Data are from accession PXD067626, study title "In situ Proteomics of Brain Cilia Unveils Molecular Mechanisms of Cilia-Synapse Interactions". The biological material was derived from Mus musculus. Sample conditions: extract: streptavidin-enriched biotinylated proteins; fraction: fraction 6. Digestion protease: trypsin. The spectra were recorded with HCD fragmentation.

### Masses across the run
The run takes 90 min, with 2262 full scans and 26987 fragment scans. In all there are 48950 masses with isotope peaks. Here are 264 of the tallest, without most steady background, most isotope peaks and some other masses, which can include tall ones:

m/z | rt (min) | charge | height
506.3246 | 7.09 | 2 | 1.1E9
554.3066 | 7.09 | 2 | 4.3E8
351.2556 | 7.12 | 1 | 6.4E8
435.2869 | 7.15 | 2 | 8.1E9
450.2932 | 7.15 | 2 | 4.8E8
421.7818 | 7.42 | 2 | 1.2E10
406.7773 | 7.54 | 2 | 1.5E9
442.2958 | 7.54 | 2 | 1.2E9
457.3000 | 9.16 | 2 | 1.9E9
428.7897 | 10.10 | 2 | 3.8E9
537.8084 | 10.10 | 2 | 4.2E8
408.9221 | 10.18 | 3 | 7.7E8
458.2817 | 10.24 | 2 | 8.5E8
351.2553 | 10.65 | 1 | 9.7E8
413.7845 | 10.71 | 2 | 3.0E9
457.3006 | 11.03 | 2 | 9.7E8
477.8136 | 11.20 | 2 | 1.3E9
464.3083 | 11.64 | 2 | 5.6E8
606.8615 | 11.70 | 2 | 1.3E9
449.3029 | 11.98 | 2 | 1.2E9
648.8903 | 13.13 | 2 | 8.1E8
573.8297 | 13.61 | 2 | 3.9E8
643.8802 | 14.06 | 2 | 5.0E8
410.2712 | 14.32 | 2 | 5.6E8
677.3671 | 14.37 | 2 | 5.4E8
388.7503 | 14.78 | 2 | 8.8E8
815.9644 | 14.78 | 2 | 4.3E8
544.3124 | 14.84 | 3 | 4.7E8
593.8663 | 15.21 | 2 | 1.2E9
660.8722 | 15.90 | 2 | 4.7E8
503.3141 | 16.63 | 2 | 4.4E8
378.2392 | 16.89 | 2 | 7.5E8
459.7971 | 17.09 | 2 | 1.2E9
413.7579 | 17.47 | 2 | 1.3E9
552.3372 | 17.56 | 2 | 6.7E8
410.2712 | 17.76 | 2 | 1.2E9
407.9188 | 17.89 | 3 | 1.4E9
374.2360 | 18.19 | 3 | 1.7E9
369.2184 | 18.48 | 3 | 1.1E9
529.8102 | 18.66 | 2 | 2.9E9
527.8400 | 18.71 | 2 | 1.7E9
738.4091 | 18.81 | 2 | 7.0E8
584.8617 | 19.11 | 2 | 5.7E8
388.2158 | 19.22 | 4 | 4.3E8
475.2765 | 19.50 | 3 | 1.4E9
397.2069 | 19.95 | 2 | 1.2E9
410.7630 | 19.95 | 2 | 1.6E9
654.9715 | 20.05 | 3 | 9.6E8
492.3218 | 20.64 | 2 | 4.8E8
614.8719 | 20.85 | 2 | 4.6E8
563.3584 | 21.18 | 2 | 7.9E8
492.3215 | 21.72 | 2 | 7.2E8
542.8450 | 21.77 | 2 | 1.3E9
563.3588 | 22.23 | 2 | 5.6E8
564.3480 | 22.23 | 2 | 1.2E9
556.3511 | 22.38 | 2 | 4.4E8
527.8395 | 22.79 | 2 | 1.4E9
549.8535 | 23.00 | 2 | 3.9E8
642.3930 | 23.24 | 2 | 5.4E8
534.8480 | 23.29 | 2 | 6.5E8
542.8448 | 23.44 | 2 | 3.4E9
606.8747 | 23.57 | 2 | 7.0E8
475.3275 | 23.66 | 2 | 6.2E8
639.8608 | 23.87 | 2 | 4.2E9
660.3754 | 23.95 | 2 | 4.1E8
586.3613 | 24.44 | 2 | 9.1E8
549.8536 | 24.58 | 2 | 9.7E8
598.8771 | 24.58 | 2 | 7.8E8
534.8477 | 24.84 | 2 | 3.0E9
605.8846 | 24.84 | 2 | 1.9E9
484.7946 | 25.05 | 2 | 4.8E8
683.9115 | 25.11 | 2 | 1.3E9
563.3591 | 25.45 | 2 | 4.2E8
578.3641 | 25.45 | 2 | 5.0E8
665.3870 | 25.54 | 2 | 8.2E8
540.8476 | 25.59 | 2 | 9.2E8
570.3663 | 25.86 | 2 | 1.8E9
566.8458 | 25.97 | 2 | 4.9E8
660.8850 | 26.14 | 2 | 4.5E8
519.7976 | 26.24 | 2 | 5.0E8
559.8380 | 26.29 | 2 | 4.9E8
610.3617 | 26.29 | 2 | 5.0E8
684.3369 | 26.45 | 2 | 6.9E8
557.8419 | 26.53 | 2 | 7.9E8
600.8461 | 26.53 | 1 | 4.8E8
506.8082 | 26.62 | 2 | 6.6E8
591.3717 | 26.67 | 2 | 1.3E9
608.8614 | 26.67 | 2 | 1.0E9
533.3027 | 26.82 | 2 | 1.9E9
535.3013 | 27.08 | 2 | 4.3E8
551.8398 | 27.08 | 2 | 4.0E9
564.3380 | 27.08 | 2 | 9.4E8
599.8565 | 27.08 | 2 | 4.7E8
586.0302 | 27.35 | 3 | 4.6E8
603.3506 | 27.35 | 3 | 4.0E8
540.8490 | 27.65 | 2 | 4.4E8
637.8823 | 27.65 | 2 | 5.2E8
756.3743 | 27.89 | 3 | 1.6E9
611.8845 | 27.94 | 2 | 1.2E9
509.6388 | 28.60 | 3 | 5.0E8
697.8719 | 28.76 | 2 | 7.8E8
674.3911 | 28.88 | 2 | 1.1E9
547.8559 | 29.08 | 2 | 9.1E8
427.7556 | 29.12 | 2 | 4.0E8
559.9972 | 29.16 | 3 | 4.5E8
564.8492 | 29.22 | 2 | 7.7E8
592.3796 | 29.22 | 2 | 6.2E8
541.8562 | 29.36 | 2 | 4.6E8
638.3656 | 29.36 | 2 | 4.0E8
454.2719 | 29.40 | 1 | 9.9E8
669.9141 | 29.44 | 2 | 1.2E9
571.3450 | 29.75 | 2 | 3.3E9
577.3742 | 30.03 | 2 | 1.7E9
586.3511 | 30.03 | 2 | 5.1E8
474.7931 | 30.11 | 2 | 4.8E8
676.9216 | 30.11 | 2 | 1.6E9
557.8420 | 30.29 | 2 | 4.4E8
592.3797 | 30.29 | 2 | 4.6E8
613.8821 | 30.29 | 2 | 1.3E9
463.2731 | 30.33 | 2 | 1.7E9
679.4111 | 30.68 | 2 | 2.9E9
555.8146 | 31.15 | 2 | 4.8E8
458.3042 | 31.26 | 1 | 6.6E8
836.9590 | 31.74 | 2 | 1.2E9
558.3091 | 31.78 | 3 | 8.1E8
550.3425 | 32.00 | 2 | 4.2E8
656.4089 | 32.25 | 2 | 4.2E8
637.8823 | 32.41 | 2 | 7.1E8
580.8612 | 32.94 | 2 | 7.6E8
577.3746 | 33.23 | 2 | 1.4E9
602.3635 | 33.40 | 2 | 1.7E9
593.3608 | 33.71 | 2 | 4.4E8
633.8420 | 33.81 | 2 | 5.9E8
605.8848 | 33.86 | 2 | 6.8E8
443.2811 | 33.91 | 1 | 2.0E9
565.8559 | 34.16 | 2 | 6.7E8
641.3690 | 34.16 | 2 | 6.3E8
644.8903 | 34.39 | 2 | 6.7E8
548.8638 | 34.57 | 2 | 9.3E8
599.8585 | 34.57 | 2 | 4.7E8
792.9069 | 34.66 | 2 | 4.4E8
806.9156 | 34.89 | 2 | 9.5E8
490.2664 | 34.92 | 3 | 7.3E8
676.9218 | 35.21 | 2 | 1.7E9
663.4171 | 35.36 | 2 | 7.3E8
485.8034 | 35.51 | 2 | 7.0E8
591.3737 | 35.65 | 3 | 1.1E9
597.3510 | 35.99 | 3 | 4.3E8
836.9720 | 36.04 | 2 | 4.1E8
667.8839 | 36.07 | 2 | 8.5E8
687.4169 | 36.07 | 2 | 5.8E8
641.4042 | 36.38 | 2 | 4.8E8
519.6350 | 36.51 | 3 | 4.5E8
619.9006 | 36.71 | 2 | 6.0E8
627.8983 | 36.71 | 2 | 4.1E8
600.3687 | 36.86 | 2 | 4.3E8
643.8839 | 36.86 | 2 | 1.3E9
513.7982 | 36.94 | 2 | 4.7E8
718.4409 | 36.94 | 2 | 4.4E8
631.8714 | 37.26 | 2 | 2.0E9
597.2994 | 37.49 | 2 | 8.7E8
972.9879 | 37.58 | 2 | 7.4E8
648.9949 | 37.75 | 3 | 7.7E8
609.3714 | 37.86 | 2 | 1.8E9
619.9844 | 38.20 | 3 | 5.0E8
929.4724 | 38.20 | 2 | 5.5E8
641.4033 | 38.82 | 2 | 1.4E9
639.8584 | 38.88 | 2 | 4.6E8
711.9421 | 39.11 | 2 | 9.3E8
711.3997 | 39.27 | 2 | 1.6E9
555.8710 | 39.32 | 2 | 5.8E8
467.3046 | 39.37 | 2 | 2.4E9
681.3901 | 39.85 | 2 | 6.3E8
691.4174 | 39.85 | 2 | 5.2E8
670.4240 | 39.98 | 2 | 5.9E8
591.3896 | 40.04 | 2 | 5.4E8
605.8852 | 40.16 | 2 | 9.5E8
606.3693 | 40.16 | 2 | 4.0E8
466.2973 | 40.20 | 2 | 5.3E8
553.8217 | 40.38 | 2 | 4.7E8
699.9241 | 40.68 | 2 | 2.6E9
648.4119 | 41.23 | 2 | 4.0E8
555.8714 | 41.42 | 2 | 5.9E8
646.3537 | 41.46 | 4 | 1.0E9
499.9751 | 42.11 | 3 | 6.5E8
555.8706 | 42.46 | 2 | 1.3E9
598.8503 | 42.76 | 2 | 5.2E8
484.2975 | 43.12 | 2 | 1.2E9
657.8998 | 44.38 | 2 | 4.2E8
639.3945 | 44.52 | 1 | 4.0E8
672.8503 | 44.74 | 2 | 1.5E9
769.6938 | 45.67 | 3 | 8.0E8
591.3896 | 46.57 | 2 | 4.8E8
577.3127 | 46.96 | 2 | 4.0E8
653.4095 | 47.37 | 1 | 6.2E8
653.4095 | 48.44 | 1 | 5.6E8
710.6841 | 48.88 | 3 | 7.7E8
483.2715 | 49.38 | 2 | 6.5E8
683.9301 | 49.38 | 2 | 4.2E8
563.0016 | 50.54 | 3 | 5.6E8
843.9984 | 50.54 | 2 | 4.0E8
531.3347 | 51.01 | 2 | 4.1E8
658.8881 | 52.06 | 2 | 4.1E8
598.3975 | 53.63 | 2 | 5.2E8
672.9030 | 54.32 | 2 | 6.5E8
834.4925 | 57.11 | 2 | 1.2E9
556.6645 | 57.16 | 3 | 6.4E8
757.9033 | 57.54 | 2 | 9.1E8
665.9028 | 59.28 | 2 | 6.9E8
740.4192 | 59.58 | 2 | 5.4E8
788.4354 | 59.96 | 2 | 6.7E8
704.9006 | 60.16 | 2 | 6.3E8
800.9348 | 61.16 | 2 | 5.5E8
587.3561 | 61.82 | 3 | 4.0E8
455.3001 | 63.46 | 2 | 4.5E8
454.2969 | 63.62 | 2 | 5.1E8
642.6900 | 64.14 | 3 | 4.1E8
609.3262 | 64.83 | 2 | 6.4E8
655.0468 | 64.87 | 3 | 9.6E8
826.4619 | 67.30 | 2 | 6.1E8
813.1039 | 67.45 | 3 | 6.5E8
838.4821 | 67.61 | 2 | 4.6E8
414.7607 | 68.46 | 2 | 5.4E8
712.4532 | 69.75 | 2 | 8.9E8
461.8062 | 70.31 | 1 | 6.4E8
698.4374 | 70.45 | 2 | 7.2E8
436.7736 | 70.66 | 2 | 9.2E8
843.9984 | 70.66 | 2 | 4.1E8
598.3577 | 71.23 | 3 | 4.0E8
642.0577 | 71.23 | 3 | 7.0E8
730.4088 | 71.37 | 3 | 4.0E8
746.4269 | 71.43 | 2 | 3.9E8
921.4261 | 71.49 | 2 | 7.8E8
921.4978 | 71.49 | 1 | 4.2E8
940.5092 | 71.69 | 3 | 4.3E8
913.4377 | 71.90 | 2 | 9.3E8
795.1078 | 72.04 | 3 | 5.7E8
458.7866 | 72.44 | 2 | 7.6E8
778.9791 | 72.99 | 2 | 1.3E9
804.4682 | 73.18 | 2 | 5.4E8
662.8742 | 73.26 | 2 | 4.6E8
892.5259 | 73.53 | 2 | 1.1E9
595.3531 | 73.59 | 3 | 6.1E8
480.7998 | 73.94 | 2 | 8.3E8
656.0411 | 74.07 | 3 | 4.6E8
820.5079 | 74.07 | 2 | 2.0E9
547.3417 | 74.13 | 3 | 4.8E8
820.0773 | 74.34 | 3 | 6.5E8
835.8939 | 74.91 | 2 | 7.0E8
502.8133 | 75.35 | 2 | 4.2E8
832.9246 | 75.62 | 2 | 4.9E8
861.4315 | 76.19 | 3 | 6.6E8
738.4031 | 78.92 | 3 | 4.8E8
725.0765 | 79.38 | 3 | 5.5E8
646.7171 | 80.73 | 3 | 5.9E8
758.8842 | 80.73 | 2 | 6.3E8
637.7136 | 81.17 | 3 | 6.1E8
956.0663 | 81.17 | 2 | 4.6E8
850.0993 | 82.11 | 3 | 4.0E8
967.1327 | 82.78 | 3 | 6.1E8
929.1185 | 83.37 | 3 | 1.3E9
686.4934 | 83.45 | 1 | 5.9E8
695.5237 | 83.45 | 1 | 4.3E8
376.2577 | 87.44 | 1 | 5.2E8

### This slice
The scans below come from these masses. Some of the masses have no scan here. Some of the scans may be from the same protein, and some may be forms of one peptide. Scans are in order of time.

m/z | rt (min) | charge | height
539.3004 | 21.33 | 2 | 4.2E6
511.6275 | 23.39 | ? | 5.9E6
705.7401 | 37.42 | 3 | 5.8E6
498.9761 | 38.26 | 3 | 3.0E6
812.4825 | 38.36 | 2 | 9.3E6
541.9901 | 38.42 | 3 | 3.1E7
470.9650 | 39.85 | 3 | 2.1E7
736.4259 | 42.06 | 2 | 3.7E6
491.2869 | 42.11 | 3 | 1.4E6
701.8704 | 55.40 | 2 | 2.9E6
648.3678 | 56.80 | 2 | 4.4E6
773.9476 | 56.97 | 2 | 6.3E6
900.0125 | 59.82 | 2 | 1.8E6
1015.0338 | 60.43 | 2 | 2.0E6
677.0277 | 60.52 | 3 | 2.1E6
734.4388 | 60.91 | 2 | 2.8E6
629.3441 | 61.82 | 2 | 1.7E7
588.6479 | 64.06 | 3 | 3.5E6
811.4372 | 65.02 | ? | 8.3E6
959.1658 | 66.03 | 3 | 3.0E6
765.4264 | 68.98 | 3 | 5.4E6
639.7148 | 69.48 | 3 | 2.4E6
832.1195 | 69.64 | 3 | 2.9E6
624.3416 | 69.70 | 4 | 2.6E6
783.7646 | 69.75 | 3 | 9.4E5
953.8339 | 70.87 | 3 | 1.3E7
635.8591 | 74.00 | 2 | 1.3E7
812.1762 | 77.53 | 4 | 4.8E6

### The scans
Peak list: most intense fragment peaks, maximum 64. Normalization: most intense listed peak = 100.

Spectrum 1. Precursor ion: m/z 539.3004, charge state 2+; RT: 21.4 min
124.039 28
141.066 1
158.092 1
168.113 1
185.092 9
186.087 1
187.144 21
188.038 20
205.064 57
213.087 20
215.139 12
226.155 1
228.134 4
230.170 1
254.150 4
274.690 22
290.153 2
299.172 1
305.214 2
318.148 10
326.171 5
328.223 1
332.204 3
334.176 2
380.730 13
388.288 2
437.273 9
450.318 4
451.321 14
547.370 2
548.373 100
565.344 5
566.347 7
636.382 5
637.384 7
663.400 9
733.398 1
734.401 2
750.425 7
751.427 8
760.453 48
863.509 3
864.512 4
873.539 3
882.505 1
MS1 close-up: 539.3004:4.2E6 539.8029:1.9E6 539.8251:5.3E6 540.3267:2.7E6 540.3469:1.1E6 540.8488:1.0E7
Peaks accounted for:
mz,ion
451.321,y1 +K[TMTpro]
548.373,y2 +P
663.400,y3 +D
760.453,y4 +P
380.730,y4^2
873.539,y5 +L
437.273,y5^2
205.064,b2 +GM[Oxidation]
318.148,b3 +L
141.066,b2-CH4SO
254.150,b3-CH4SO
290.153,a3
185.092,internal PD-CO
213.087,internal PD
326.171,internal LPD
305.214,cleaved tag
Ranking:
1) GM[Oxidation]LPDPK[TMTpro] | 99%
From: ADP/ATP translocase 1 (Slc25a4, P48962) (or a close relative)

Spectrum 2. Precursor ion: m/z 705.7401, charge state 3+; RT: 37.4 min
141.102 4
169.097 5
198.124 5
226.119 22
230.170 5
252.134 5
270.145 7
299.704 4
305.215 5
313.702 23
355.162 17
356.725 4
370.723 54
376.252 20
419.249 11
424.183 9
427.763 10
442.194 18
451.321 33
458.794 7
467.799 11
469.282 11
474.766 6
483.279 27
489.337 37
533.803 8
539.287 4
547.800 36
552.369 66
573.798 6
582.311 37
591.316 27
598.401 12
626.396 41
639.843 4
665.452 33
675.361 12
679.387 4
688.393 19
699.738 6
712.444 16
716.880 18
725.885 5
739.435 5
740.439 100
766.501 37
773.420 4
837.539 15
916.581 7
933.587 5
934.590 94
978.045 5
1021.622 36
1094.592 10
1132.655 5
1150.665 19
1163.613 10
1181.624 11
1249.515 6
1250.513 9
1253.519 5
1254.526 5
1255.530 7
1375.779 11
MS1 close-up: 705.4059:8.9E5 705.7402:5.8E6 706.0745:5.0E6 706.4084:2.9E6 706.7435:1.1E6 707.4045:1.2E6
Peaks accounted for:
mz,ion
451.321,y1 +K[TMTpro]
552.369,y2 +T
665.452,y3 +L
766.501,y4 +T
837.539,y5 +A
934.590,y6 +P
467.799,y6^2
1021.622,y7 +S
1150.665,y8 +E
1375.779,y10 +PQ
688.393,y10^2
376.252,b1 +[TMTpro]-A
489.337,b2 +L
626.396,b3 +H
313.702,b3^2
740.439,b4 +N
370.723,b4^2
419.249,b5^2 +P
483.279,b6^2 +Q
1094.592,b7 +E
547.800,b7^2
1181.624,b8 +S
591.316,b8^2
639.843,b9^2 +P
675.361,b10^2 +A
725.885,b11^2 +T
916.581,y6-H2O
458.794,y6-H2O^2
1132.655,y8-H2O
679.387,y10-H2O^2
474.766,b6-NH3^2
539.287,b7-NH3^2
1163.613,b8-H2O
582.311,b8-H2O^2
716.880,b11-H2O^2
773.420,b12-H2O^2
598.401,a3
712.444,a4
699.738,precursor-H2O^3
141.102,internal PA-CO
169.097,internal PA
198.124,internal PQ-CO
226.119,internal PQ
252.134,internal PAT-H2O
270.145,internal PAT
355.162,internal PQE
442.194,internal PQES
305.215,cleaved tag
Ranking:
1) [TMTpro]-ALHNPQESPATLTK[TMTpro] | 99%
From: Reticulon-4 (Rtn4, Q99P72)

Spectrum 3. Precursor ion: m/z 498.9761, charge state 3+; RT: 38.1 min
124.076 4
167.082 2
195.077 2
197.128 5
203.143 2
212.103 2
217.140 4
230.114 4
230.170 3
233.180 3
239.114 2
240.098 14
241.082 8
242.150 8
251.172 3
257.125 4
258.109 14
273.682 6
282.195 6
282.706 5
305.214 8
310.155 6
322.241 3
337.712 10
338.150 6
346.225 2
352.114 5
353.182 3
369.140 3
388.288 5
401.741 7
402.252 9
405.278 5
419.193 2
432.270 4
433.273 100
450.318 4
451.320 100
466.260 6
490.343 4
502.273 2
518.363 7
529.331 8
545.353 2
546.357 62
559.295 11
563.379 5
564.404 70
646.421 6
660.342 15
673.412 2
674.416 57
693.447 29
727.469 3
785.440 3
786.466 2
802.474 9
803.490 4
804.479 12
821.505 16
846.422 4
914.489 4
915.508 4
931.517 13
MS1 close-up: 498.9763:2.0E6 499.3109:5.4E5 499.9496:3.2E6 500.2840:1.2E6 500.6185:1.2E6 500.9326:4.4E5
Peaks accounted for:
mz,ion
451.320,y1 +K[TMTpro]
564.404,y2 +L
282.706,y2^2
693.447,y3 +E
821.505,y4 +Q
433.273,b1 +[TMTpro]-Q
546.357,b2 +L
674.416,b3 +Q
802.474,b4 +Q
931.517,b5 +E
803.490,y4-H2O
804.479,y4-NH3
402.252,y4-H2O^2
529.331,b2-NH3
914.489,b5-NH3
405.278,a1
518.363,a2
646.421,a3
230.114,internal QE-CO
240.098,internal QE-H2O
242.150,internal LQ
257.125,internal QQ
258.109,internal QE
305.214,cleaved tag
Ranking:
1) [TMTpro]-QLQQELK[TMTpro] | 99%
From: Intersectin-2 (Itsn2, Q9Z0R6)

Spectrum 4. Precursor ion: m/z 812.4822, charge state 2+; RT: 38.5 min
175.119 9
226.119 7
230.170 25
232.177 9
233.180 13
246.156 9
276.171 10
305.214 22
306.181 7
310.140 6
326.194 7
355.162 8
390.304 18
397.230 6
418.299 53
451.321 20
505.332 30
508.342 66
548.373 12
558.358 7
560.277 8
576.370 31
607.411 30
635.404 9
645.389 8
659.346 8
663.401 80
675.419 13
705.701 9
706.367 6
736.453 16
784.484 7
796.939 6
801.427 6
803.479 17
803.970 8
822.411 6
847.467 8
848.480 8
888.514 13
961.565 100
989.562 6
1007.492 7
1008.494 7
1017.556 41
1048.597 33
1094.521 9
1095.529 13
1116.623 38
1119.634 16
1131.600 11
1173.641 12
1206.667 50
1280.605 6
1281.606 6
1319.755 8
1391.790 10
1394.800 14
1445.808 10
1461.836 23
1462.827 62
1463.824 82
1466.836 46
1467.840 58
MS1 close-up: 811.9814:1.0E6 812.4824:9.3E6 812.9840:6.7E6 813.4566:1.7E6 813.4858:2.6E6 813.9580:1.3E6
Peaks accounted for:
mz,ion
451.321,y1 +K[TMTpro]
508.342,y2 +G
607.411,y3 +V
736.453,y4 +E
961.565,y6 +PQ
1048.597,y7 +S
1119.634,y8 +A
1206.667,y9 +S
418.299,b1 +[TMTpro]-L
505.332,b2 +S
576.370,b3 +A
663.401,b4 +S
888.514,b6 +PQ
1017.556,b7 +E
1116.623,b8 +V
1173.641,b9 +G
558.358,b3-H2O
645.389,b4-H2O
390.304,a1
548.373,a3
635.404,a4
989.562,a7
803.479,precursor-H2O^2
803.970,precursor-NH3^2
226.119,internal PQ
355.162,internal PQE
305.214,cleaved tag
Ranking:
1) [TMTpro]-LSASPQEVGK[TMTpro] | 99%
From: Reticulon-4 (Rtn4, Q99P72)

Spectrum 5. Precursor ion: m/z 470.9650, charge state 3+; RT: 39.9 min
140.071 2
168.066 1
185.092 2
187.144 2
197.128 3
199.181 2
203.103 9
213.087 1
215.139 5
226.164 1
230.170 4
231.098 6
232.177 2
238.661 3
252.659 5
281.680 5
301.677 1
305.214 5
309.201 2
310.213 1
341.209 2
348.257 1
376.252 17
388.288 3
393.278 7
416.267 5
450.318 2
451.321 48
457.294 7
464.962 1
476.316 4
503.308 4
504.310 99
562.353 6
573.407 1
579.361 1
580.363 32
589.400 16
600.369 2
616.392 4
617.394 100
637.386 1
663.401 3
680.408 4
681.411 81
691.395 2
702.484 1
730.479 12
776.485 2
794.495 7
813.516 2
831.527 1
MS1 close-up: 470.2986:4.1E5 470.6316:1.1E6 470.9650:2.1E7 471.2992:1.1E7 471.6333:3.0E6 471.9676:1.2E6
Peaks accounted for:
mz,ion
451.321,y1 +K[TMTpro]
226.164,y1^2
580.363,y2 +E
681.411,y3 +T
341.209,y3^2
794.495,y4 +I
376.252,b1 +[TMTpro]-A
504.310,b2 +Q
617.394,b3 +I
730.479,b4 +I
831.527,b5 +T
562.353,y2-H2O
281.680,y2-H2O^2
663.401,y3-H2O
776.485,y4-H2O
600.369,b3-NH3
813.516,b5-H2O
348.257,a1
476.316,a2
589.400,a3
702.484,a4
464.962,precursor-H2O^3
187.144,internal IT-CO
197.128,internal IT-H2O
203.103,internal TE-CO
213.087,internal TE-H2O
215.139,internal IT
231.098,internal TE
305.214,cleaved tag
Ranking:
1) [TMTpro]-AQIITEK[TMTpro] | 99%
From: Reticulon-4 (Rtn4, Q99P72)

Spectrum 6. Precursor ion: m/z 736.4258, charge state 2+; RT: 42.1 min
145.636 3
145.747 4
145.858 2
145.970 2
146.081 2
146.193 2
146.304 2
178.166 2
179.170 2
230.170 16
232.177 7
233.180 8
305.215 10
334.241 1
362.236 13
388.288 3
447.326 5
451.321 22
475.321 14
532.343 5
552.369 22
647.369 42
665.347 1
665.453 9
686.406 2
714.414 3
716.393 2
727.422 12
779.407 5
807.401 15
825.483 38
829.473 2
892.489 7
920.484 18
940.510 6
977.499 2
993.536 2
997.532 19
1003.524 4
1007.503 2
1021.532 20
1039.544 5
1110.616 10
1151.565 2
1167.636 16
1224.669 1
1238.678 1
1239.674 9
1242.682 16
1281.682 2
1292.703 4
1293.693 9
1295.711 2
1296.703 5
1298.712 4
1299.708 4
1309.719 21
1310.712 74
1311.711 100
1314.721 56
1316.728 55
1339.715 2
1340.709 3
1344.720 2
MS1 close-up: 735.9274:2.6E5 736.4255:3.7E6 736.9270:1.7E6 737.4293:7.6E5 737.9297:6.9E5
Peaks accounted for:
mz,ion
451.321,y1 +K[TMTpro]
552.369,y2 +T
665.453,y3 +L
825.483,y4 +C[Carbamidomethyl]
940.510,y5 +D
997.532,y6 +G
1110.616,y7 +L
362.236,b1 +[TMTpro]-G
475.321,b2 +L
532.343,b3 +G
647.369,b4 +D
807.401,b5 +C[Carbamidomethyl]
920.484,b6 +L
1021.532,b7 +T
1003.524,b7-H2O
334.241,a1
447.326,a2
779.407,a5
892.489,a6
993.536,a7
727.422,precursor-H2O^2
305.215,cleaved tag
Ranking:
1) [TMTpro]-GLGDC[Carbamidomethyl]LTK[TMTpro] | 99%
From: ADP/ATP translocase 1 (Slc25a4, P48962)

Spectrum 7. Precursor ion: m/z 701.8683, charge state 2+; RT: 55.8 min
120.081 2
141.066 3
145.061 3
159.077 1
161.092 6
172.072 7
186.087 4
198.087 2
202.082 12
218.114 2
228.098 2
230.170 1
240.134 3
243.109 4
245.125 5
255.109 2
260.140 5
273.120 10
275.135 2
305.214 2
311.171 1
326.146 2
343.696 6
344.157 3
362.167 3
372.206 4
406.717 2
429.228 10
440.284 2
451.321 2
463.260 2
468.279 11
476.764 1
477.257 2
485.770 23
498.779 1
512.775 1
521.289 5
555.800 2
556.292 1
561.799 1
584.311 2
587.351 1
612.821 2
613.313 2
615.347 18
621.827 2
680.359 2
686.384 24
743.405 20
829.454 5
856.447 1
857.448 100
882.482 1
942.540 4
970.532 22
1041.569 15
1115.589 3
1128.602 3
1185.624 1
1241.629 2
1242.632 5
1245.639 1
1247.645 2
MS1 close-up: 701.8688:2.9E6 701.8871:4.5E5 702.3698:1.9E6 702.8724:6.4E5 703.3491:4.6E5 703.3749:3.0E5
Peaks accounted for:
mz,ion
161.092,y2 +AA
218.114,y3 +G
275.135,y4 +G
362.167,y5 +S
468.279,b1 +[TMTpro]-Y
615.347,b2 +F
686.384,b3 +A
743.405,b4 +G
857.448,b5 +N
970.532,b6 +L
1041.569,b7 +A
1128.602,b8 +S
1185.624,b9 +G
344.157,y5-H2O
440.284,a1
587.351,a2
829.454,a5
942.540,a6
141.066,internal AS-H2O
145.061,internal SG
159.077,internal AS
172.072,internal GN
186.087,internal GGA
202.082,internal SGG
243.109,internal AGN
273.120,internal ASGG
120.081,immonium F
305.214,cleaved tag
Ranking:
1) [TMTpro]-YFAGNLASGGAA | 99%
From: ADP/ATP translocase 1 (Slc25a4, P48962) (or a close relative)

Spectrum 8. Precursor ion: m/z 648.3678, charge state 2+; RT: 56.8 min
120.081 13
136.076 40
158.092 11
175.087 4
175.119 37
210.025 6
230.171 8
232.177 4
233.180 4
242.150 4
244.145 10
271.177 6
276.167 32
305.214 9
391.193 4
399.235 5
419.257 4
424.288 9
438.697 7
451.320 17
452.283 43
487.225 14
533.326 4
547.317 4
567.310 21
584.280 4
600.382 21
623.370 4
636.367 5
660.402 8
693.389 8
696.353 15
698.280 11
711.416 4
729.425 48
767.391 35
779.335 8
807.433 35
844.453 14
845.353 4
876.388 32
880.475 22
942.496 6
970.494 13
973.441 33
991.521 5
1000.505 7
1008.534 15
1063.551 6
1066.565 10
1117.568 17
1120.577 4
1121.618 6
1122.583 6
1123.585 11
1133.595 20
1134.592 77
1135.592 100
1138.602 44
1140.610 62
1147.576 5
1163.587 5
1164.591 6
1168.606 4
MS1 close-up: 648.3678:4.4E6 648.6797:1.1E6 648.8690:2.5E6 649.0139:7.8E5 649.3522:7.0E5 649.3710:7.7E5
Peaks accounted for:
mz,ion
175.119,y1 +R
600.382,y5
729.425,y6 +E
844.453,y7 +D
452.283,b1 +[TMTpro]-F
567.310,b2 +D
696.353,b3 +E
767.391,b4 +A
880.475,b5 +I
1008.534,b6 +Q
1121.618,b7 +L
158.092,y1-NH3
271.177,y2-NH3
399.235,y3-NH3
711.416,y6-H2O
424.288,a1
120.081,immonium F
305.214,cleaved tag
Ranking:
1) [TMTpro]-FDEAIQLR | 99%
From: ATP-dependent 6-phosphofructokinase, liver type (Pfkl, P12382)

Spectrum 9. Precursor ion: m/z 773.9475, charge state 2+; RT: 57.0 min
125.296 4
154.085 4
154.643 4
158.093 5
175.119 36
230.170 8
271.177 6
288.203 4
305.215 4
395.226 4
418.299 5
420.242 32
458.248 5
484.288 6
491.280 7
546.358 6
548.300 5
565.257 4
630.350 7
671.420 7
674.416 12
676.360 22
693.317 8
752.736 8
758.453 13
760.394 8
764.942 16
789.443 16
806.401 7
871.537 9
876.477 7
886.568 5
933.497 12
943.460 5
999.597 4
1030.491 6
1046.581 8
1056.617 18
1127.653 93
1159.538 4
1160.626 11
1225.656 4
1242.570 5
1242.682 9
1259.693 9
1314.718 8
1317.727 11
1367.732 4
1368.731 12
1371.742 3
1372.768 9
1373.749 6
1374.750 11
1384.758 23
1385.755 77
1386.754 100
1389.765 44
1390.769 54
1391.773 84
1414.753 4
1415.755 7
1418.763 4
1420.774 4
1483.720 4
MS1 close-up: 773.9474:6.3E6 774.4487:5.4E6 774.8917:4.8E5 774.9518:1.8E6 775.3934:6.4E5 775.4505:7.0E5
Peaks accounted for:
mz,ion
175.119,y1 +R
288.203,y2 +L
671.420,y6
758.453,y7 +S
871.537,y8 +I
999.597,y9 +Q
1056.617,y10 +G
1127.653,y11 +A
420.242,b1 +[TMTpro]-D
491.280,b2 +A
548.300,b3 +G
676.360,b4 +Q
789.443,b5 +I
876.477,b6 +S
933.497,b7 +G
1046.581,b8 +L
1160.626,b9 +N
1259.693,b10 +V
1372.768,b11 +L
158.093,y1-NH3
271.177,y2-NH3
484.288,y4-NH3
764.942,precursor-H2O^2
305.215,cleaved tag
Ranking:
1) [TMTpro]-DAGQISGLNVLR | 99%
From: Stress-70 protein, mitochondrial (Hspa9, P38647)
Further peaks fit a co-eluting peptide: [TMTpro]-LQQVLQM[Oxidation]ESHIQSTSDR [z=3] - b2 546.358, y5 565.257, b3 674.416, y6 693.317, y7 806.401, b5 886.568, y8 943.460, y9 1030.491, y10 1159.538

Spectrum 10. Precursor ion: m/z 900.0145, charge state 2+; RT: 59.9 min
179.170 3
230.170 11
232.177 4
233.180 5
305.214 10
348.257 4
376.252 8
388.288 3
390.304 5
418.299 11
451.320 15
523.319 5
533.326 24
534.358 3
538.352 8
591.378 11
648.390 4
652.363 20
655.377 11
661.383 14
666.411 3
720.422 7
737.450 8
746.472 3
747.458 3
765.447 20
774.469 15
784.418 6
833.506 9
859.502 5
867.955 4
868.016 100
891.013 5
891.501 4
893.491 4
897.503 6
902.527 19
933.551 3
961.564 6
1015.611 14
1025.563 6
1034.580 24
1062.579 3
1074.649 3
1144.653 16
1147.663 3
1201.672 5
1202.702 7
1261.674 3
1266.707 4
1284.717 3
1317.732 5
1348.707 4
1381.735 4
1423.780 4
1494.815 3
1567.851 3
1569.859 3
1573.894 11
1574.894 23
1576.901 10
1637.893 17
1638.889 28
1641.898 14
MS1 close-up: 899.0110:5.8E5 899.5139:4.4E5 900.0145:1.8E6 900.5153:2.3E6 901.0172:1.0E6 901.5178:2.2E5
Peaks accounted for:
mz,ion
451.320,y1 +K[TMTpro]
655.377,y3 +GM[Oxidation]
784.418,y4 +E
897.503,y5 +L
1025.563,y6 +Q
1266.707,y8 +QL
1381.735,y9 +D
418.299,b1 +[TMTpro]-L
533.326,b2 +D
661.383,b3 +Q
774.469,b4 +L
902.527,b5 +Q
1015.611,b6 +L
1144.653,b7 +E
1201.672,b8 +G
1348.707,b9 +M[Oxidation]
534.358,y2-CH4SO
591.378,y3-CH4SO
720.422,y4-CH4SO
833.506,y5-CH4SO
961.564,y6-CH4SO
1074.649,y7-CH4SO
1202.702,y8-CH4SO
1317.732,y9-CH4SO
1284.717,b9-CH4SO
390.304,a1
746.472,a4
868.016,precursor-CH4SO^2
891.013,precursor-H2O^2
891.501,precursor-NH3^2
305.214,cleaved tag
Ranking:
1) [TMTpro]-LDQLQLEGM[Oxidation]K[TMTpro] | 99%
From: Calcium-independent phospholipase A2-gamma (Pnpla8, Q8K1N1)

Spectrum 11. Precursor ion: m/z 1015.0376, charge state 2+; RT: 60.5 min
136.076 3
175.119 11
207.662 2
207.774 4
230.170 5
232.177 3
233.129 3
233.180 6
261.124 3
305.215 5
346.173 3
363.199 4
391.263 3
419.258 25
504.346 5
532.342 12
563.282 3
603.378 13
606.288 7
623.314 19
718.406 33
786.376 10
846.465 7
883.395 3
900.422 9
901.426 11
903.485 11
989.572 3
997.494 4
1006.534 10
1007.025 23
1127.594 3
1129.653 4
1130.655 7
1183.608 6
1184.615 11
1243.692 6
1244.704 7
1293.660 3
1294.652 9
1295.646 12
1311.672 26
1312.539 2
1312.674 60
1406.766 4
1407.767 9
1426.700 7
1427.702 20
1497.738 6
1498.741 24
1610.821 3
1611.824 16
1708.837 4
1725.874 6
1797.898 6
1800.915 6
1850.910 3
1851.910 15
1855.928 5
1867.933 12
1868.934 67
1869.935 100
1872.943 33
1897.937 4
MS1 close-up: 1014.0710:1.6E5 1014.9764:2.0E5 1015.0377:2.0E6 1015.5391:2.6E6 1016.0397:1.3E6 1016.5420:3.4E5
Peaks accounted for:
mz,ion
175.119,y1 +R
363.199,y3 +ST
623.314,y5 +PY
786.376,y6 +Y
900.422,y7 +N
1183.608,y10 +GII
1311.672,y11 +Q
1426.700,y12 +D
1497.738,y13 +A
1610.821,y14 +L
419.258,b1 +[TMTpro]-N
532.342,b2 +L
603.378,b3 +A
718.406,b4 +D
846.465,b5 +Q
903.485,b6 +G
1129.653,b8 +II
1243.692,b9 +N
1406.766,b10 +Y
346.173,y3-NH3
606.288,y5-NH3
883.395,y7-NH3
1293.660,y11-H2O
1294.652,y11-NH3
391.263,a1
504.346,a2
1006.534,precursor-NH3^2
136.076,immonium Y
305.215,cleaved tag
1244.704,b9+i
1295.646,y11-NH3+i
Ranking:
1) [TMTpro]-NLADQGIINYPYSTR | 99%
From: von Willebrand factor A domain-containing protein 8 (Vwa8, Q8CC88)

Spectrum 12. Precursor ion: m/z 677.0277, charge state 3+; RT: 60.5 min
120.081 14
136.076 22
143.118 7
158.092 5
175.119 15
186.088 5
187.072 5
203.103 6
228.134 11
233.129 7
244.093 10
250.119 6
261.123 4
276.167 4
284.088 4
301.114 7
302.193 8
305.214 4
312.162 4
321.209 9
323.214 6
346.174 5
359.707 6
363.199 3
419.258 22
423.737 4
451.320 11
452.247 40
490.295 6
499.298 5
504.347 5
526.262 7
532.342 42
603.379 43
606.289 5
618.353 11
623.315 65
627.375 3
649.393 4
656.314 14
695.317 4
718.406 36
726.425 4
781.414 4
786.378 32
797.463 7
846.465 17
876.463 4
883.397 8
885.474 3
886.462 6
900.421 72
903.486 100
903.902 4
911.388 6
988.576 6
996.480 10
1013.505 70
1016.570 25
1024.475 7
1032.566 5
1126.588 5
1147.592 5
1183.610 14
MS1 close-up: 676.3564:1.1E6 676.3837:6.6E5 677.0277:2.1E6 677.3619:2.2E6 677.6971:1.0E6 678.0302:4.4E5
The same neutral mass as scan 11, in a different charge state and at about the same time. Shared peaks include that scan's b5, b6, y1, y3, y5, y6, y7 and y10.
Peaks accounted for:
mz,ion
175.119,y1 +R
276.167,y2 +T
363.199,y3 +S
526.262,y4 +Y
623.315,y5 +P
312.162,y5^2
786.378,y6 +Y
900.421,y7 +N
1013.505,y8 +I
1126.588,y9 +I
1183.610,y10 +G
419.258,b1 +[TMTpro]-N
532.342,b2 +L
603.379,b3 +A
718.406,b4 +D
846.465,b5 +Q
903.486,b6 +G
1016.570,b7 +I
158.092,y1-NH3
346.174,y3-NH3
606.289,y5-NH3
883.397,y7-NH3
996.480,y8-NH3
885.474,b6-H2O
886.462,b6-NH3
504.347,a2
988.576,a7
186.088,internal QG
187.072,internal AD
228.134,internal IN
233.129,internal YP-CO
244.093,internal DQ
261.123,internal YP
301.114,internal DQG
136.076,immonium Y
305.214,cleaved tag
Ranking:
1) [TMTpro]-NLADQGIINYPYSTR | 99%
From: von Willebrand factor A domain-containing protein 8 (Vwa8, Q8CC88)

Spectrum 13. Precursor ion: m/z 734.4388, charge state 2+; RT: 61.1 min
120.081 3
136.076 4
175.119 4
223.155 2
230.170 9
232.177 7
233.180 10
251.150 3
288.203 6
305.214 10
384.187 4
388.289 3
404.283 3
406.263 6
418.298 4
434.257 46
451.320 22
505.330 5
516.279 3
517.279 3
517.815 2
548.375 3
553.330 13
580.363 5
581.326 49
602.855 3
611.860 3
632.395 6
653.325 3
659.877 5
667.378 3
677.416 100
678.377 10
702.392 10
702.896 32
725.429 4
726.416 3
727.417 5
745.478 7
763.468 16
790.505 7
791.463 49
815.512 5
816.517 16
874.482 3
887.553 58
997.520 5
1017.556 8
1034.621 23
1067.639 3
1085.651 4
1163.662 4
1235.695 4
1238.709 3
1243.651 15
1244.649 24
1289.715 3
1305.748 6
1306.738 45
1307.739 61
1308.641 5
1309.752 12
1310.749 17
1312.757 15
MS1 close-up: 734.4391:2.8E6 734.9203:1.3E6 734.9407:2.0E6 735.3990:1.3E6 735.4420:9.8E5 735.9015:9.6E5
Peaks accounted for:
mz,ion
451.320,y1 +K[TMTpro]
580.363,y2 +E
677.416,y3 +P
790.505,y4 +L
887.553,y5 +P
1034.621,y6 +F
517.815,y6^2
434.257,b1 +[TMTpro]-E
581.326,b2 +F
678.377,b3 +P
791.463,b4 +L
1017.556,b6 +PE
406.263,a1
553.330,a2
763.468,a4
725.429,precursor-H2O^2
120.081,immonium F
305.214,cleaved tag
Ranking:
1) [TMTpro]-EFPLPEK[TMTpro] | 99%
From: von Willebrand factor A domain-containing protein 8 (Vwa8, Q8CC88)

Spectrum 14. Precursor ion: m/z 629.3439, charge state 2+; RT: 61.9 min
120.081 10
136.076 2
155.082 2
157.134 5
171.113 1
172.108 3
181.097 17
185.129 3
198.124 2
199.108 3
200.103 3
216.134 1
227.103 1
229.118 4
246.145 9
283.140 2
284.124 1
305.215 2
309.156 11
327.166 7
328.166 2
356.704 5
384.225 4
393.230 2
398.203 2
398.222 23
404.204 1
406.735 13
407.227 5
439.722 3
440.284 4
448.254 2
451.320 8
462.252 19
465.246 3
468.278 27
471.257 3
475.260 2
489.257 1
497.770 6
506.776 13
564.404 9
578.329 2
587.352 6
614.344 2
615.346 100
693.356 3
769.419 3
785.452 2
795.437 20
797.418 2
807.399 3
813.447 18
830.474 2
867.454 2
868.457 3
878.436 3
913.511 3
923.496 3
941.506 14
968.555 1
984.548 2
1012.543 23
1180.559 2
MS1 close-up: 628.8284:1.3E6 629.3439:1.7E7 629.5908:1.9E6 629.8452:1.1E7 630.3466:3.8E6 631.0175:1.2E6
Peaks accounted for:
mz,ion
246.145,y2 +LN
468.278,b1 +[TMTpro]-Y
615.346,b2 +F
813.447,b4 +PT
941.506,b5 +Q
1012.543,b6 +A
229.118,y2-NH3
795.437,b4-H2O
923.496,b5-H2O
440.284,a1
587.352,a2
785.452,a4
913.511,a5
984.548,a6
157.134,internal AL-CO
171.113,internal PT-CO
172.108,internal QA-CO
181.097,internal PT-H2O
185.129,internal AL
199.108,internal PT
200.103,internal QA
309.156,internal PTQ-H2O
327.166,internal PTQ
398.203,internal PTQA
120.081,immonium F
136.076,immonium Y
305.215,cleaved tag
Ranking:
1) [TMTpro]-YFPTQALN | 98%
From: ADP/ATP translocase 1 (Slc25a4, P48962) (or a close relative)

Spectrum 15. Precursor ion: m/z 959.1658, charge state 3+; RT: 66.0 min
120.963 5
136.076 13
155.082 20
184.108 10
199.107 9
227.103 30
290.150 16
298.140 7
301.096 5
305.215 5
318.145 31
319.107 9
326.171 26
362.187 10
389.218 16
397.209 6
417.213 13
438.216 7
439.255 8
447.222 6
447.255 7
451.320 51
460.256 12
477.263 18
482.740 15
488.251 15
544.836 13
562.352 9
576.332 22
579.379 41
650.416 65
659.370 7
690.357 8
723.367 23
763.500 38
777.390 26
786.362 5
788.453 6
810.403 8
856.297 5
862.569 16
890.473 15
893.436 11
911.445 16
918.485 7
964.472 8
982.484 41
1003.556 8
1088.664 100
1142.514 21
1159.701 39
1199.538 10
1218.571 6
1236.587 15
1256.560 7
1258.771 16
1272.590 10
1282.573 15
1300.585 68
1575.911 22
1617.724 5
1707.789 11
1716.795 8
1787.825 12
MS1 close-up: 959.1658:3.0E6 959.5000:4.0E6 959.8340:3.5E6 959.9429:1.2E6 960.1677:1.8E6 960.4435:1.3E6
Peaks accounted for:
mz,ion
451.320,y1 +K[TMTpro]
579.379,y2 +Q
650.416,y3 +A
763.500,y4 +L
862.569,y5 +V
1088.664,y7 +PE
544.836,y7^2
1159.701,y8 +A
1258.771,y9 +V
1575.911,y12 +PGY
788.453,y12^2
477.263,b2 +[TMTpro]-GD
576.332,b3 +V
723.367,b4 +M[Oxidation]
810.403,b5 +S
911.445,b6 +T
982.484,b7 +A
1142.514,b8 +C[Carbamidomethyl]
1199.538,b9 +G
1300.585,b10 +T
1617.724,b13 +PGY
1716.795,b14 +V
1787.825,b15 +A
562.352,y2-NH3
659.370,b4-CH4SO
893.436,b6-H2O
918.485,b7-CH4SO
964.472,b7-H2O
1236.587,b10-CH4SO
1282.573,b10-H2O
1272.590,a10
155.082,internal PG
199.107,internal TP
227.103,internal PE
298.140,internal APE
301.096,internal C[Carbamidomethyl]GT-H2O
318.145,internal PGY
319.107,internal C[Carbamidomethyl]GT
326.171,internal PEV
397.209,internal VAPE
417.213,internal PGYV
439.255,internal PEVL
488.251,internal PGYVA
136.076,immonium Y
305.215,cleaved tag
Ranking:
1) [TMTpro]-GDVM[Oxidation]STAC[Carbamidomethyl]GTPGYVAPEVLAQK[TMTpro] | 99%
From: Calcium/calmodulin-dependent protein kinase type 1D (Camk1d, Q8BW96)

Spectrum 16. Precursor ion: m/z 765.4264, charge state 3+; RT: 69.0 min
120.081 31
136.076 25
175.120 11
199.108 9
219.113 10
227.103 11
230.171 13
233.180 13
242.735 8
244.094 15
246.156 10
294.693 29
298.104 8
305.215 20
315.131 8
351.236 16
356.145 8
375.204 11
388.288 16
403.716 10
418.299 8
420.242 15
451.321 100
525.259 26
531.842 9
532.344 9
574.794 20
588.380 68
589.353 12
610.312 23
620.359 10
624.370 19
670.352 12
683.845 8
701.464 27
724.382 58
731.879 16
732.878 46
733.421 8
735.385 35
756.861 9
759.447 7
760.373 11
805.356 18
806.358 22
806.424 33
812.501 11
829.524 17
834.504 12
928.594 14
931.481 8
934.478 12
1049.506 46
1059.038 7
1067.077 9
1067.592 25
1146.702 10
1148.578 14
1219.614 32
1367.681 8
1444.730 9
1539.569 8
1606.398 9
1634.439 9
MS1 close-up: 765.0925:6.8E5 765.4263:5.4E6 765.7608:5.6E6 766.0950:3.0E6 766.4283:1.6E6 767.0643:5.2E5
Peaks accounted for:
mz,ion
451.321,y1 +K[TMTpro]
588.380,y2 +H
294.693,y2^2
701.464,y3 +L
351.236,y3^2
829.524,y4 +Q
928.594,y5 +V
1146.702,y7 +AF
420.242,b1 +[TMTpro]-D
620.359,b3 +LS
735.385,b4 +D
806.424,b5 +A
934.478,b6 +Q
1049.506,b7 +D
1148.578,b8 +V
1219.614,b9 +A
812.501,y4-NH3
219.113,internal AF
244.094,internal QD
315.131,internal DAQ
375.204,internal FVQ
120.081,immonium F
305.215,cleaved tag
Ranking:
1) [TMTpro]-DLSDAQDVAFVQLHK[TMTpro] | 99%
From: Calmodulin-regulated spectrin-associated protein 1 (Camsap1, A2AHC3)

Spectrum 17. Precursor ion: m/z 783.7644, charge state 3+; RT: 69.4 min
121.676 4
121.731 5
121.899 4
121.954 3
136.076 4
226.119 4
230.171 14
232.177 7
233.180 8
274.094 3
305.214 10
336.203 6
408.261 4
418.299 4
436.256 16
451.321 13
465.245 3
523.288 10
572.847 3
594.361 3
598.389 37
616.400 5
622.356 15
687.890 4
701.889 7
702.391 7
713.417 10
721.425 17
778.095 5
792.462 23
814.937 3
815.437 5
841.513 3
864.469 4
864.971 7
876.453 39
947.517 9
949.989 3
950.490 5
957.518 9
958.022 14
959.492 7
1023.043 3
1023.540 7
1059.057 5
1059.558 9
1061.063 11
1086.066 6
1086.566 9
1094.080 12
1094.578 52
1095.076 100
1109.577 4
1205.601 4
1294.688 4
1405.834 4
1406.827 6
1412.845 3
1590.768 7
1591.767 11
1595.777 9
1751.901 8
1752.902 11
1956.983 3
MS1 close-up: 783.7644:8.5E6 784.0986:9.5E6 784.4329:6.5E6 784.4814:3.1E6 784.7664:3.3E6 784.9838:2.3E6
Peaks accounted for:
mz,ion
451.321,y1 +K[TMTpro]
598.389,y2 +F
713.417,y3 +D
947.517,y5 +YA
1205.601,y7 +EE
814.937,y11^2
864.469,y12^2 +V
957.518,y14^2 +SV
436.256,b1 +[TMTpro]-M
523.288,b2 +S
622.356,b3 +V
721.425,b4 +V
792.462,b5 +A
572.847,b8^2 +PVR
701.889,b10^2 +EE
1751.901,b13 +YAD
876.453,b13^2
949.989,b14^2 +F
408.261,a1
594.361,a3
778.095,precursor-NH3^3
136.076,immonium Y
305.214,cleaved tag
702.391,b10^2+i
815.437,y11^2+i
864.971,y12^2+i
950.490,b14^2+i
958.022,y14^2+i
1752.902,b13+i
Ranking:
1) [TMTpro]-MSVVAPVREEYADFK[TMTpro] | 99%
From: Reticulon-4 (Rtn4, Q99P72)

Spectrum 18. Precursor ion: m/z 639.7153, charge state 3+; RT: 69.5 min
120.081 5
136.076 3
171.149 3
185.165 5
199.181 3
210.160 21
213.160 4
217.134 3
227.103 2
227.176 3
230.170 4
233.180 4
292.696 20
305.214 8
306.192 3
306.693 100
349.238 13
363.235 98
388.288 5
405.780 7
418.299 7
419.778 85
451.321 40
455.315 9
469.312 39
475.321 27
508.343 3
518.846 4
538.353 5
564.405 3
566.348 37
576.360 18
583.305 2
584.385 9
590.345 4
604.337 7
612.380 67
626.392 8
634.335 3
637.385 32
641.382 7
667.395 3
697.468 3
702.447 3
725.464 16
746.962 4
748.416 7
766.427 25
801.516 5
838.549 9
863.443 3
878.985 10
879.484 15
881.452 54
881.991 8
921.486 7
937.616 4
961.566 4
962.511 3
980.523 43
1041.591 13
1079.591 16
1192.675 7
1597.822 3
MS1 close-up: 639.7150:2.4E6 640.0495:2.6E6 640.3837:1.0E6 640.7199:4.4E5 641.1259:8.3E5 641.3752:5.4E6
Peaks accounted for:
mz,ion
451.321,y1 +K[TMTpro]
566.348,y2 +D
637.385,y3 +A
766.427,y4 +E
881.452,y5 +D
980.523,y6 +V
1079.591,y7 +V
1192.675,y8 +L
418.299,b1 +[TMTpro]-L
475.321,b2 +G
612.380,b3 +H
306.693,b3^2
725.464,b4 +I
363.235,b4^2
838.549,b5 +L
419.778,b5^2
937.616,b6 +V
469.312,b6^2
518.846,b7^2 +V
576.360,b8^2 +D
748.416,y4-H2O
863.443,y5-H2O
962.511,y6-H2O
667.395,b10-H2O^2
584.385,a3
697.468,a4
185.165,internal LV-CO
199.181,internal IL-CO
213.160,internal LV
227.176,internal IL
305.214,cleaved tag
Ranking:
1) [TMTpro]-LGHILVVDEADK[TMTpro] | 99%
From: von Willebrand factor A domain-containing protein 8 (Vwa8, Q8CC88)

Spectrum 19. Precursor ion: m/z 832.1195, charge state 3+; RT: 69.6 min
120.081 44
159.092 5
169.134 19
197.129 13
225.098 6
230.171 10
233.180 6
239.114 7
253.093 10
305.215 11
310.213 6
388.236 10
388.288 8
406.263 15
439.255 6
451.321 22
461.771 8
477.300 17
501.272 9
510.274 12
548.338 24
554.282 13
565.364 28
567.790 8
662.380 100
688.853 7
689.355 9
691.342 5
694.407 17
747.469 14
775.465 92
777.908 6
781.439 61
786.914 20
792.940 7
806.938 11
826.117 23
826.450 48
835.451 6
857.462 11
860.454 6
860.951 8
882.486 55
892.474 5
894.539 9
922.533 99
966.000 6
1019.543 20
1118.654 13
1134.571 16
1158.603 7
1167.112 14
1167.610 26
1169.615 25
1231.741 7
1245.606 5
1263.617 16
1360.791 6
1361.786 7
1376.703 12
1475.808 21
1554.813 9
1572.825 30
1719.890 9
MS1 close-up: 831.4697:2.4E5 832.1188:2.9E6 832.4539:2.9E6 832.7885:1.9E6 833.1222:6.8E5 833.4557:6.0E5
Peaks accounted for:
mz,ion
451.321,y1 +K[TMTpro]
565.364,y2 +N
694.407,y3 +E
781.439,y4 +S
882.486,y5 +T
1019.543,y6 +H
510.274,y6^2
1134.571,y7 +D
567.790,y7^2
1263.617,y8 +E
1376.703,y9 +L
688.853,y9^2
1572.825,y11 +PV
786.914,y11^2
1719.890,y12 +F
860.454,y12^2
406.263,b1 +[TMTpro]-T
477.300,b2 +A
548.338,b3 +A
662.380,b4 +N
775.465,b5 +I
922.533,b6 +F
1118.654,b8 +PV
1231.741,b9 +L
1360.791,b10 +E
1475.808,b11 +D
806.938,b12^2 +H
857.462,b13^2 +T
501.272,y6-H2O^2
1245.606,y8-H2O
1554.813,y11-H2O
777.908,y11-H2O^2
747.469,a5
894.539,a6
826.117,precursor-H2O^3
826.450,precursor-NH3^3
169.134,internal PV-CO
197.129,internal PV
225.098,internal DH-CO
239.114,internal HT
253.093,internal DH
310.213,internal PVL
439.255,internal PVLE
554.282,internal PVLED
691.342,internal PVLEDH
120.081,immonium F
305.215,cleaved tag
689.355,y9^2+i
860.951,y12^2+i
1361.786,b10+i
Ranking:
1) [TMTpro]-TAANIFPVLEDHTSENK[TMTpro] | 99%
From: Reticulon-4 (Rtn4, Q99P72)

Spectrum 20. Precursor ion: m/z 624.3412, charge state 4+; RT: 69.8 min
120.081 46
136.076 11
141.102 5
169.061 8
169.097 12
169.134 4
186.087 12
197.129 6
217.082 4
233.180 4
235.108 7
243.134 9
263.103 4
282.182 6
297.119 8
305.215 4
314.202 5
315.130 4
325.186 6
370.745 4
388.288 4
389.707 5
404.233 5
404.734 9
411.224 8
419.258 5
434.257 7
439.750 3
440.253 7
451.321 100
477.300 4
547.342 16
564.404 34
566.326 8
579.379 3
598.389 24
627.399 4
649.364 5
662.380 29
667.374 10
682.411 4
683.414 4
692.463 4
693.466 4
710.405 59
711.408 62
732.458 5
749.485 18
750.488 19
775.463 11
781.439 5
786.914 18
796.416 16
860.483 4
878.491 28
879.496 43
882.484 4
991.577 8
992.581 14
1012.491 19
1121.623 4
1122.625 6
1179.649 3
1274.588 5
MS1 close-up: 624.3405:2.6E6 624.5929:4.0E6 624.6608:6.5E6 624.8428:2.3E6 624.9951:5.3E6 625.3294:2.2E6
Same neutral mass as scan 19, at another charge and at about the same time. Shared peaks include that scan's b2, b4, b5, y1, y4, y5 and y11^2.
Peaks accounted for:
mz,ion
451.321,y1 +K[TMTpro]
781.439,y4 +SEN
882.484,y5 +T
786.914,y11^2
477.300,b2 +[TMTpro]-TA
662.380,b4 +AN
775.463,b5 +I
120.081,immonium F
305.215,cleaved tag
Ranking:
1) [TMTpro]-TAANIFPVLEDHTSENK[TMTpro] | 85%
From: Reticulon-4 (Rtn4, Q99P72)

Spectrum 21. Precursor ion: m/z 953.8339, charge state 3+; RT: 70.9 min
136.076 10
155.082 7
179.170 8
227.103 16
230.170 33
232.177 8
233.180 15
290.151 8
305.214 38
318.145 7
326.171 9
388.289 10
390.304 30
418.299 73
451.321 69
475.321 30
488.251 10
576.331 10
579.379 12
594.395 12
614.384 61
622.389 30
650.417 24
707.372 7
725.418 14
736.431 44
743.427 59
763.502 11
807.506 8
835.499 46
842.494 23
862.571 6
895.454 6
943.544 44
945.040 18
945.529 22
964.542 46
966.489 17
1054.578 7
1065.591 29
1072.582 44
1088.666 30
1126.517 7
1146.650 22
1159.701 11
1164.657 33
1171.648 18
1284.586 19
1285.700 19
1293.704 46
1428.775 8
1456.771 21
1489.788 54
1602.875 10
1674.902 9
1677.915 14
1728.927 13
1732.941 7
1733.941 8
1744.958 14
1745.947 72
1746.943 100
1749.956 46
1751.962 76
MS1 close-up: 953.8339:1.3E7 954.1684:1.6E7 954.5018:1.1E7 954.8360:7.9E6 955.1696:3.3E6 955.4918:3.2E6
Relative to scan 15, this peptide measures about 16.00 Da lighter. The peaks in common include that scan's b3, y1, y2, y3, y4, y5, y7 and y8. Shifted by that mass: that scan's b4 to 707.372, b6 to 895.454, b7 to 966.489, b8 to 1126.517, b10 to 1284.586.
Peaks accounted for:
mz,ion
451.321,y1 +K[TMTpro]
579.379,y2 +Q
650.417,y3 +A
763.502,y4 +L
862.571,y5 +V
1088.666,y7 +PE
1159.701,y8 +A
576.331,b3 +[TMTpro]-GDV
707.372,b4 +M
895.454,b6 +ST
966.489,b7 +A
1126.517,b8 +C[Carbamidomethyl]
1284.586,b10 +GT
136.076,immonium Y
305.214,cleaved tag
Ranking:
1) [TMTpro]-GDVMSTAC[Carbamidomethyl]GTPGYVAPEVLAQK[TMTpro] | 90%
From: Calcium/calmodulin-dependent protein kinase type 1D (Camk1d, Q8BW96)

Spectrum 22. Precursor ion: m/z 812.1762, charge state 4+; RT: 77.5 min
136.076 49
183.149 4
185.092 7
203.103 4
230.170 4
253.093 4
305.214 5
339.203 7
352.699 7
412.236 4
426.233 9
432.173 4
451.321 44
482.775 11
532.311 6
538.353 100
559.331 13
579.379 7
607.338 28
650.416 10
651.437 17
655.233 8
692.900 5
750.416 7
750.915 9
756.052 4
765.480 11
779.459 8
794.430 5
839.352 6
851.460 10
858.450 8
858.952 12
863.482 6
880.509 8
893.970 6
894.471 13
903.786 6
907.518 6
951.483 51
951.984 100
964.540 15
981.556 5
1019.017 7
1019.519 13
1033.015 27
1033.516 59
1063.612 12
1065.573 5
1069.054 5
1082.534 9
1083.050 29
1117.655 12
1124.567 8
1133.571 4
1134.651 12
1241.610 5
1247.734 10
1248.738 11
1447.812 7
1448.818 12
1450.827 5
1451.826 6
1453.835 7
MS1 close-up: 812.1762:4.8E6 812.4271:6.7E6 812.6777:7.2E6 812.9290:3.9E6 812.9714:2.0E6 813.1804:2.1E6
Peaks accounted for:
mz,ion
451.321,y1 +K[TMTpro]
538.353,y2 +S
651.437,y3 +L
765.480,y4 +N
880.509,y5 +D
981.556,y6 +T
607.338,b3 +[TMTpro]-TSN
851.460,b5 +PF
964.540,b6 +L
1063.612,b7 +V
1134.651,b8 +A
1247.734,b9 +I
692.900,b10^2 +H
750.416,b11^2 +D
858.450,b13^2 +SE
893.970,b14^2 +A
951.483,b15^2 +D
1033.015,b16^2 +Y
863.482,y5-NH3
1065.573,y7-NH3
1124.567,b18-NH3^2
185.092,internal TT-H2O
203.103,internal TT
253.093,internal HD
432.173,internal TTDN
136.076,immonium Y
305.214,cleaved tag
750.915,b11^2+i
858.952,b13^2+i
894.471,b14^2+i
951.984,b15^2+i
1033.516,b16^2+i
1248.738,b9+i
Ranking:
1) [TMTpro]-TSNPFLVAIHDSEADYVTTDNLSK[TMTpro] | 99%
From: Reticulon-4 (Rtn4, Q99P72)

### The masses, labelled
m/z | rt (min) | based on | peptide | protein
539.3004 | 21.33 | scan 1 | GM[Oxidation]LPDPK[TMTpro] | Slc25a4 (or a close relative)
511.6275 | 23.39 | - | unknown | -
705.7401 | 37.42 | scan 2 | [TMTpro]-ALHNPQESPATLTK[TMTpro] | Rtn4
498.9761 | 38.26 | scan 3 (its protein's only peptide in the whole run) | [TMTpro]-QLQQELK[TMTpro] | Itsn2 (rests on one peptide)
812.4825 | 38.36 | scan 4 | [TMTpro]-LSASPQEVGK[TMTpro] | Rtn4
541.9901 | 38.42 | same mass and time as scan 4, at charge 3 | [TMTpro]-LSASPQEVGK[TMTpro] | Rtn4
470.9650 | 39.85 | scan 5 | [TMTpro]-AQIITEK[TMTpro] | Rtn4
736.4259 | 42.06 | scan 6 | [TMTpro]-GLGDC[Carbamidomethyl]LTK[TMTpro] | Slc25a4
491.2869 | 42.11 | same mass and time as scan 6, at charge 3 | [TMTpro]-GLGDC[Carbamidomethyl]LTK[TMTpro] | Slc25a4
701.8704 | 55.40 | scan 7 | [TMTpro]-YFAGNLASGGAA | Slc25a4 (or a close relative)
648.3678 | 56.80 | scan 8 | [TMTpro]-FDEAIQLR | Pfkl
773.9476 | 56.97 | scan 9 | [TMTpro]-DAGQISGLNVLR | Hspa9
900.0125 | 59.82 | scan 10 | [TMTpro]-LDQLQLEGM[Oxidation]K[TMTpro] | Pnpla8
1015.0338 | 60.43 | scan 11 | [TMTpro]-NLADQGIINYPYSTR | Vwa8
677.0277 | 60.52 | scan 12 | [TMTpro]-NLADQGIINYPYSTR | Vwa8
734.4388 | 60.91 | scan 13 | [TMTpro]-EFPLPEK[TMTpro] | Vwa8
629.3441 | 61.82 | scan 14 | [TMTpro]-YFPTQALN | Slc25a4 (or a close relative)
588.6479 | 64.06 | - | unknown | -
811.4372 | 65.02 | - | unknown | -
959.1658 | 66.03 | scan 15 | [TMTpro]-GDVM[Oxidation]STAC[Carbamidomethyl]GTPGYVAPEVLAQK[TMTpro] | Camk1d
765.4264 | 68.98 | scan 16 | [TMTpro]-DLSDAQDVAFVQLHK[TMTpro] | Camsap1
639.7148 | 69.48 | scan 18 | [TMTpro]-LGHILVVDEADK[TMTpro] | Vwa8
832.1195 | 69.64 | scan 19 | [TMTpro]-TAANIFPVLEDHTSENK[TMTpro] | Rtn4
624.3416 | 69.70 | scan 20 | [TMTpro]-TAANIFPVLEDHTSENK[TMTpro] | Rtn4
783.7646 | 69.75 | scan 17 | [TMTpro]-MSVVAPVREEYADFK[TMTpro] | Rtn4
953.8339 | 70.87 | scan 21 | [TMTpro]-GDVMSTAC[Carbamidomethyl]GTPGYVAPEVLAQK[TMTpro] | Camk1d
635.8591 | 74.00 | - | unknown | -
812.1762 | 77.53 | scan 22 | [TMTpro]-TSNPFLVAIHDSEADYVTTDNLSK[TMTpro] | Rtn4

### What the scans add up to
- Scans 1, 6, 7 and 14: 4 peptides of ADP/ATP translocase 1 (Slc25a4, P48962). These scans cover residues 81-88, 112-123, 156-163 and 200-206 of its 298 residues. 3 of the peptides could also come from a close relative.
- Scans 2, 4, 5, 17, 19, 20 and 22: 6 peptides of Reticulon-4 (Rtn4, Q99P72). These scans cover residues 322-335, 357-371, 454-470, 481-487, 492-515 and 765-774 of its 1162 residues.
- Scans 11, 12, 13 and 18: 3 peptides of von Willebrand factor A domain-containing protein 8 (Vwa8, Q8CC88). These scans cover residues 839-850, 963-977 and 1038-1044 of its 1905 residues.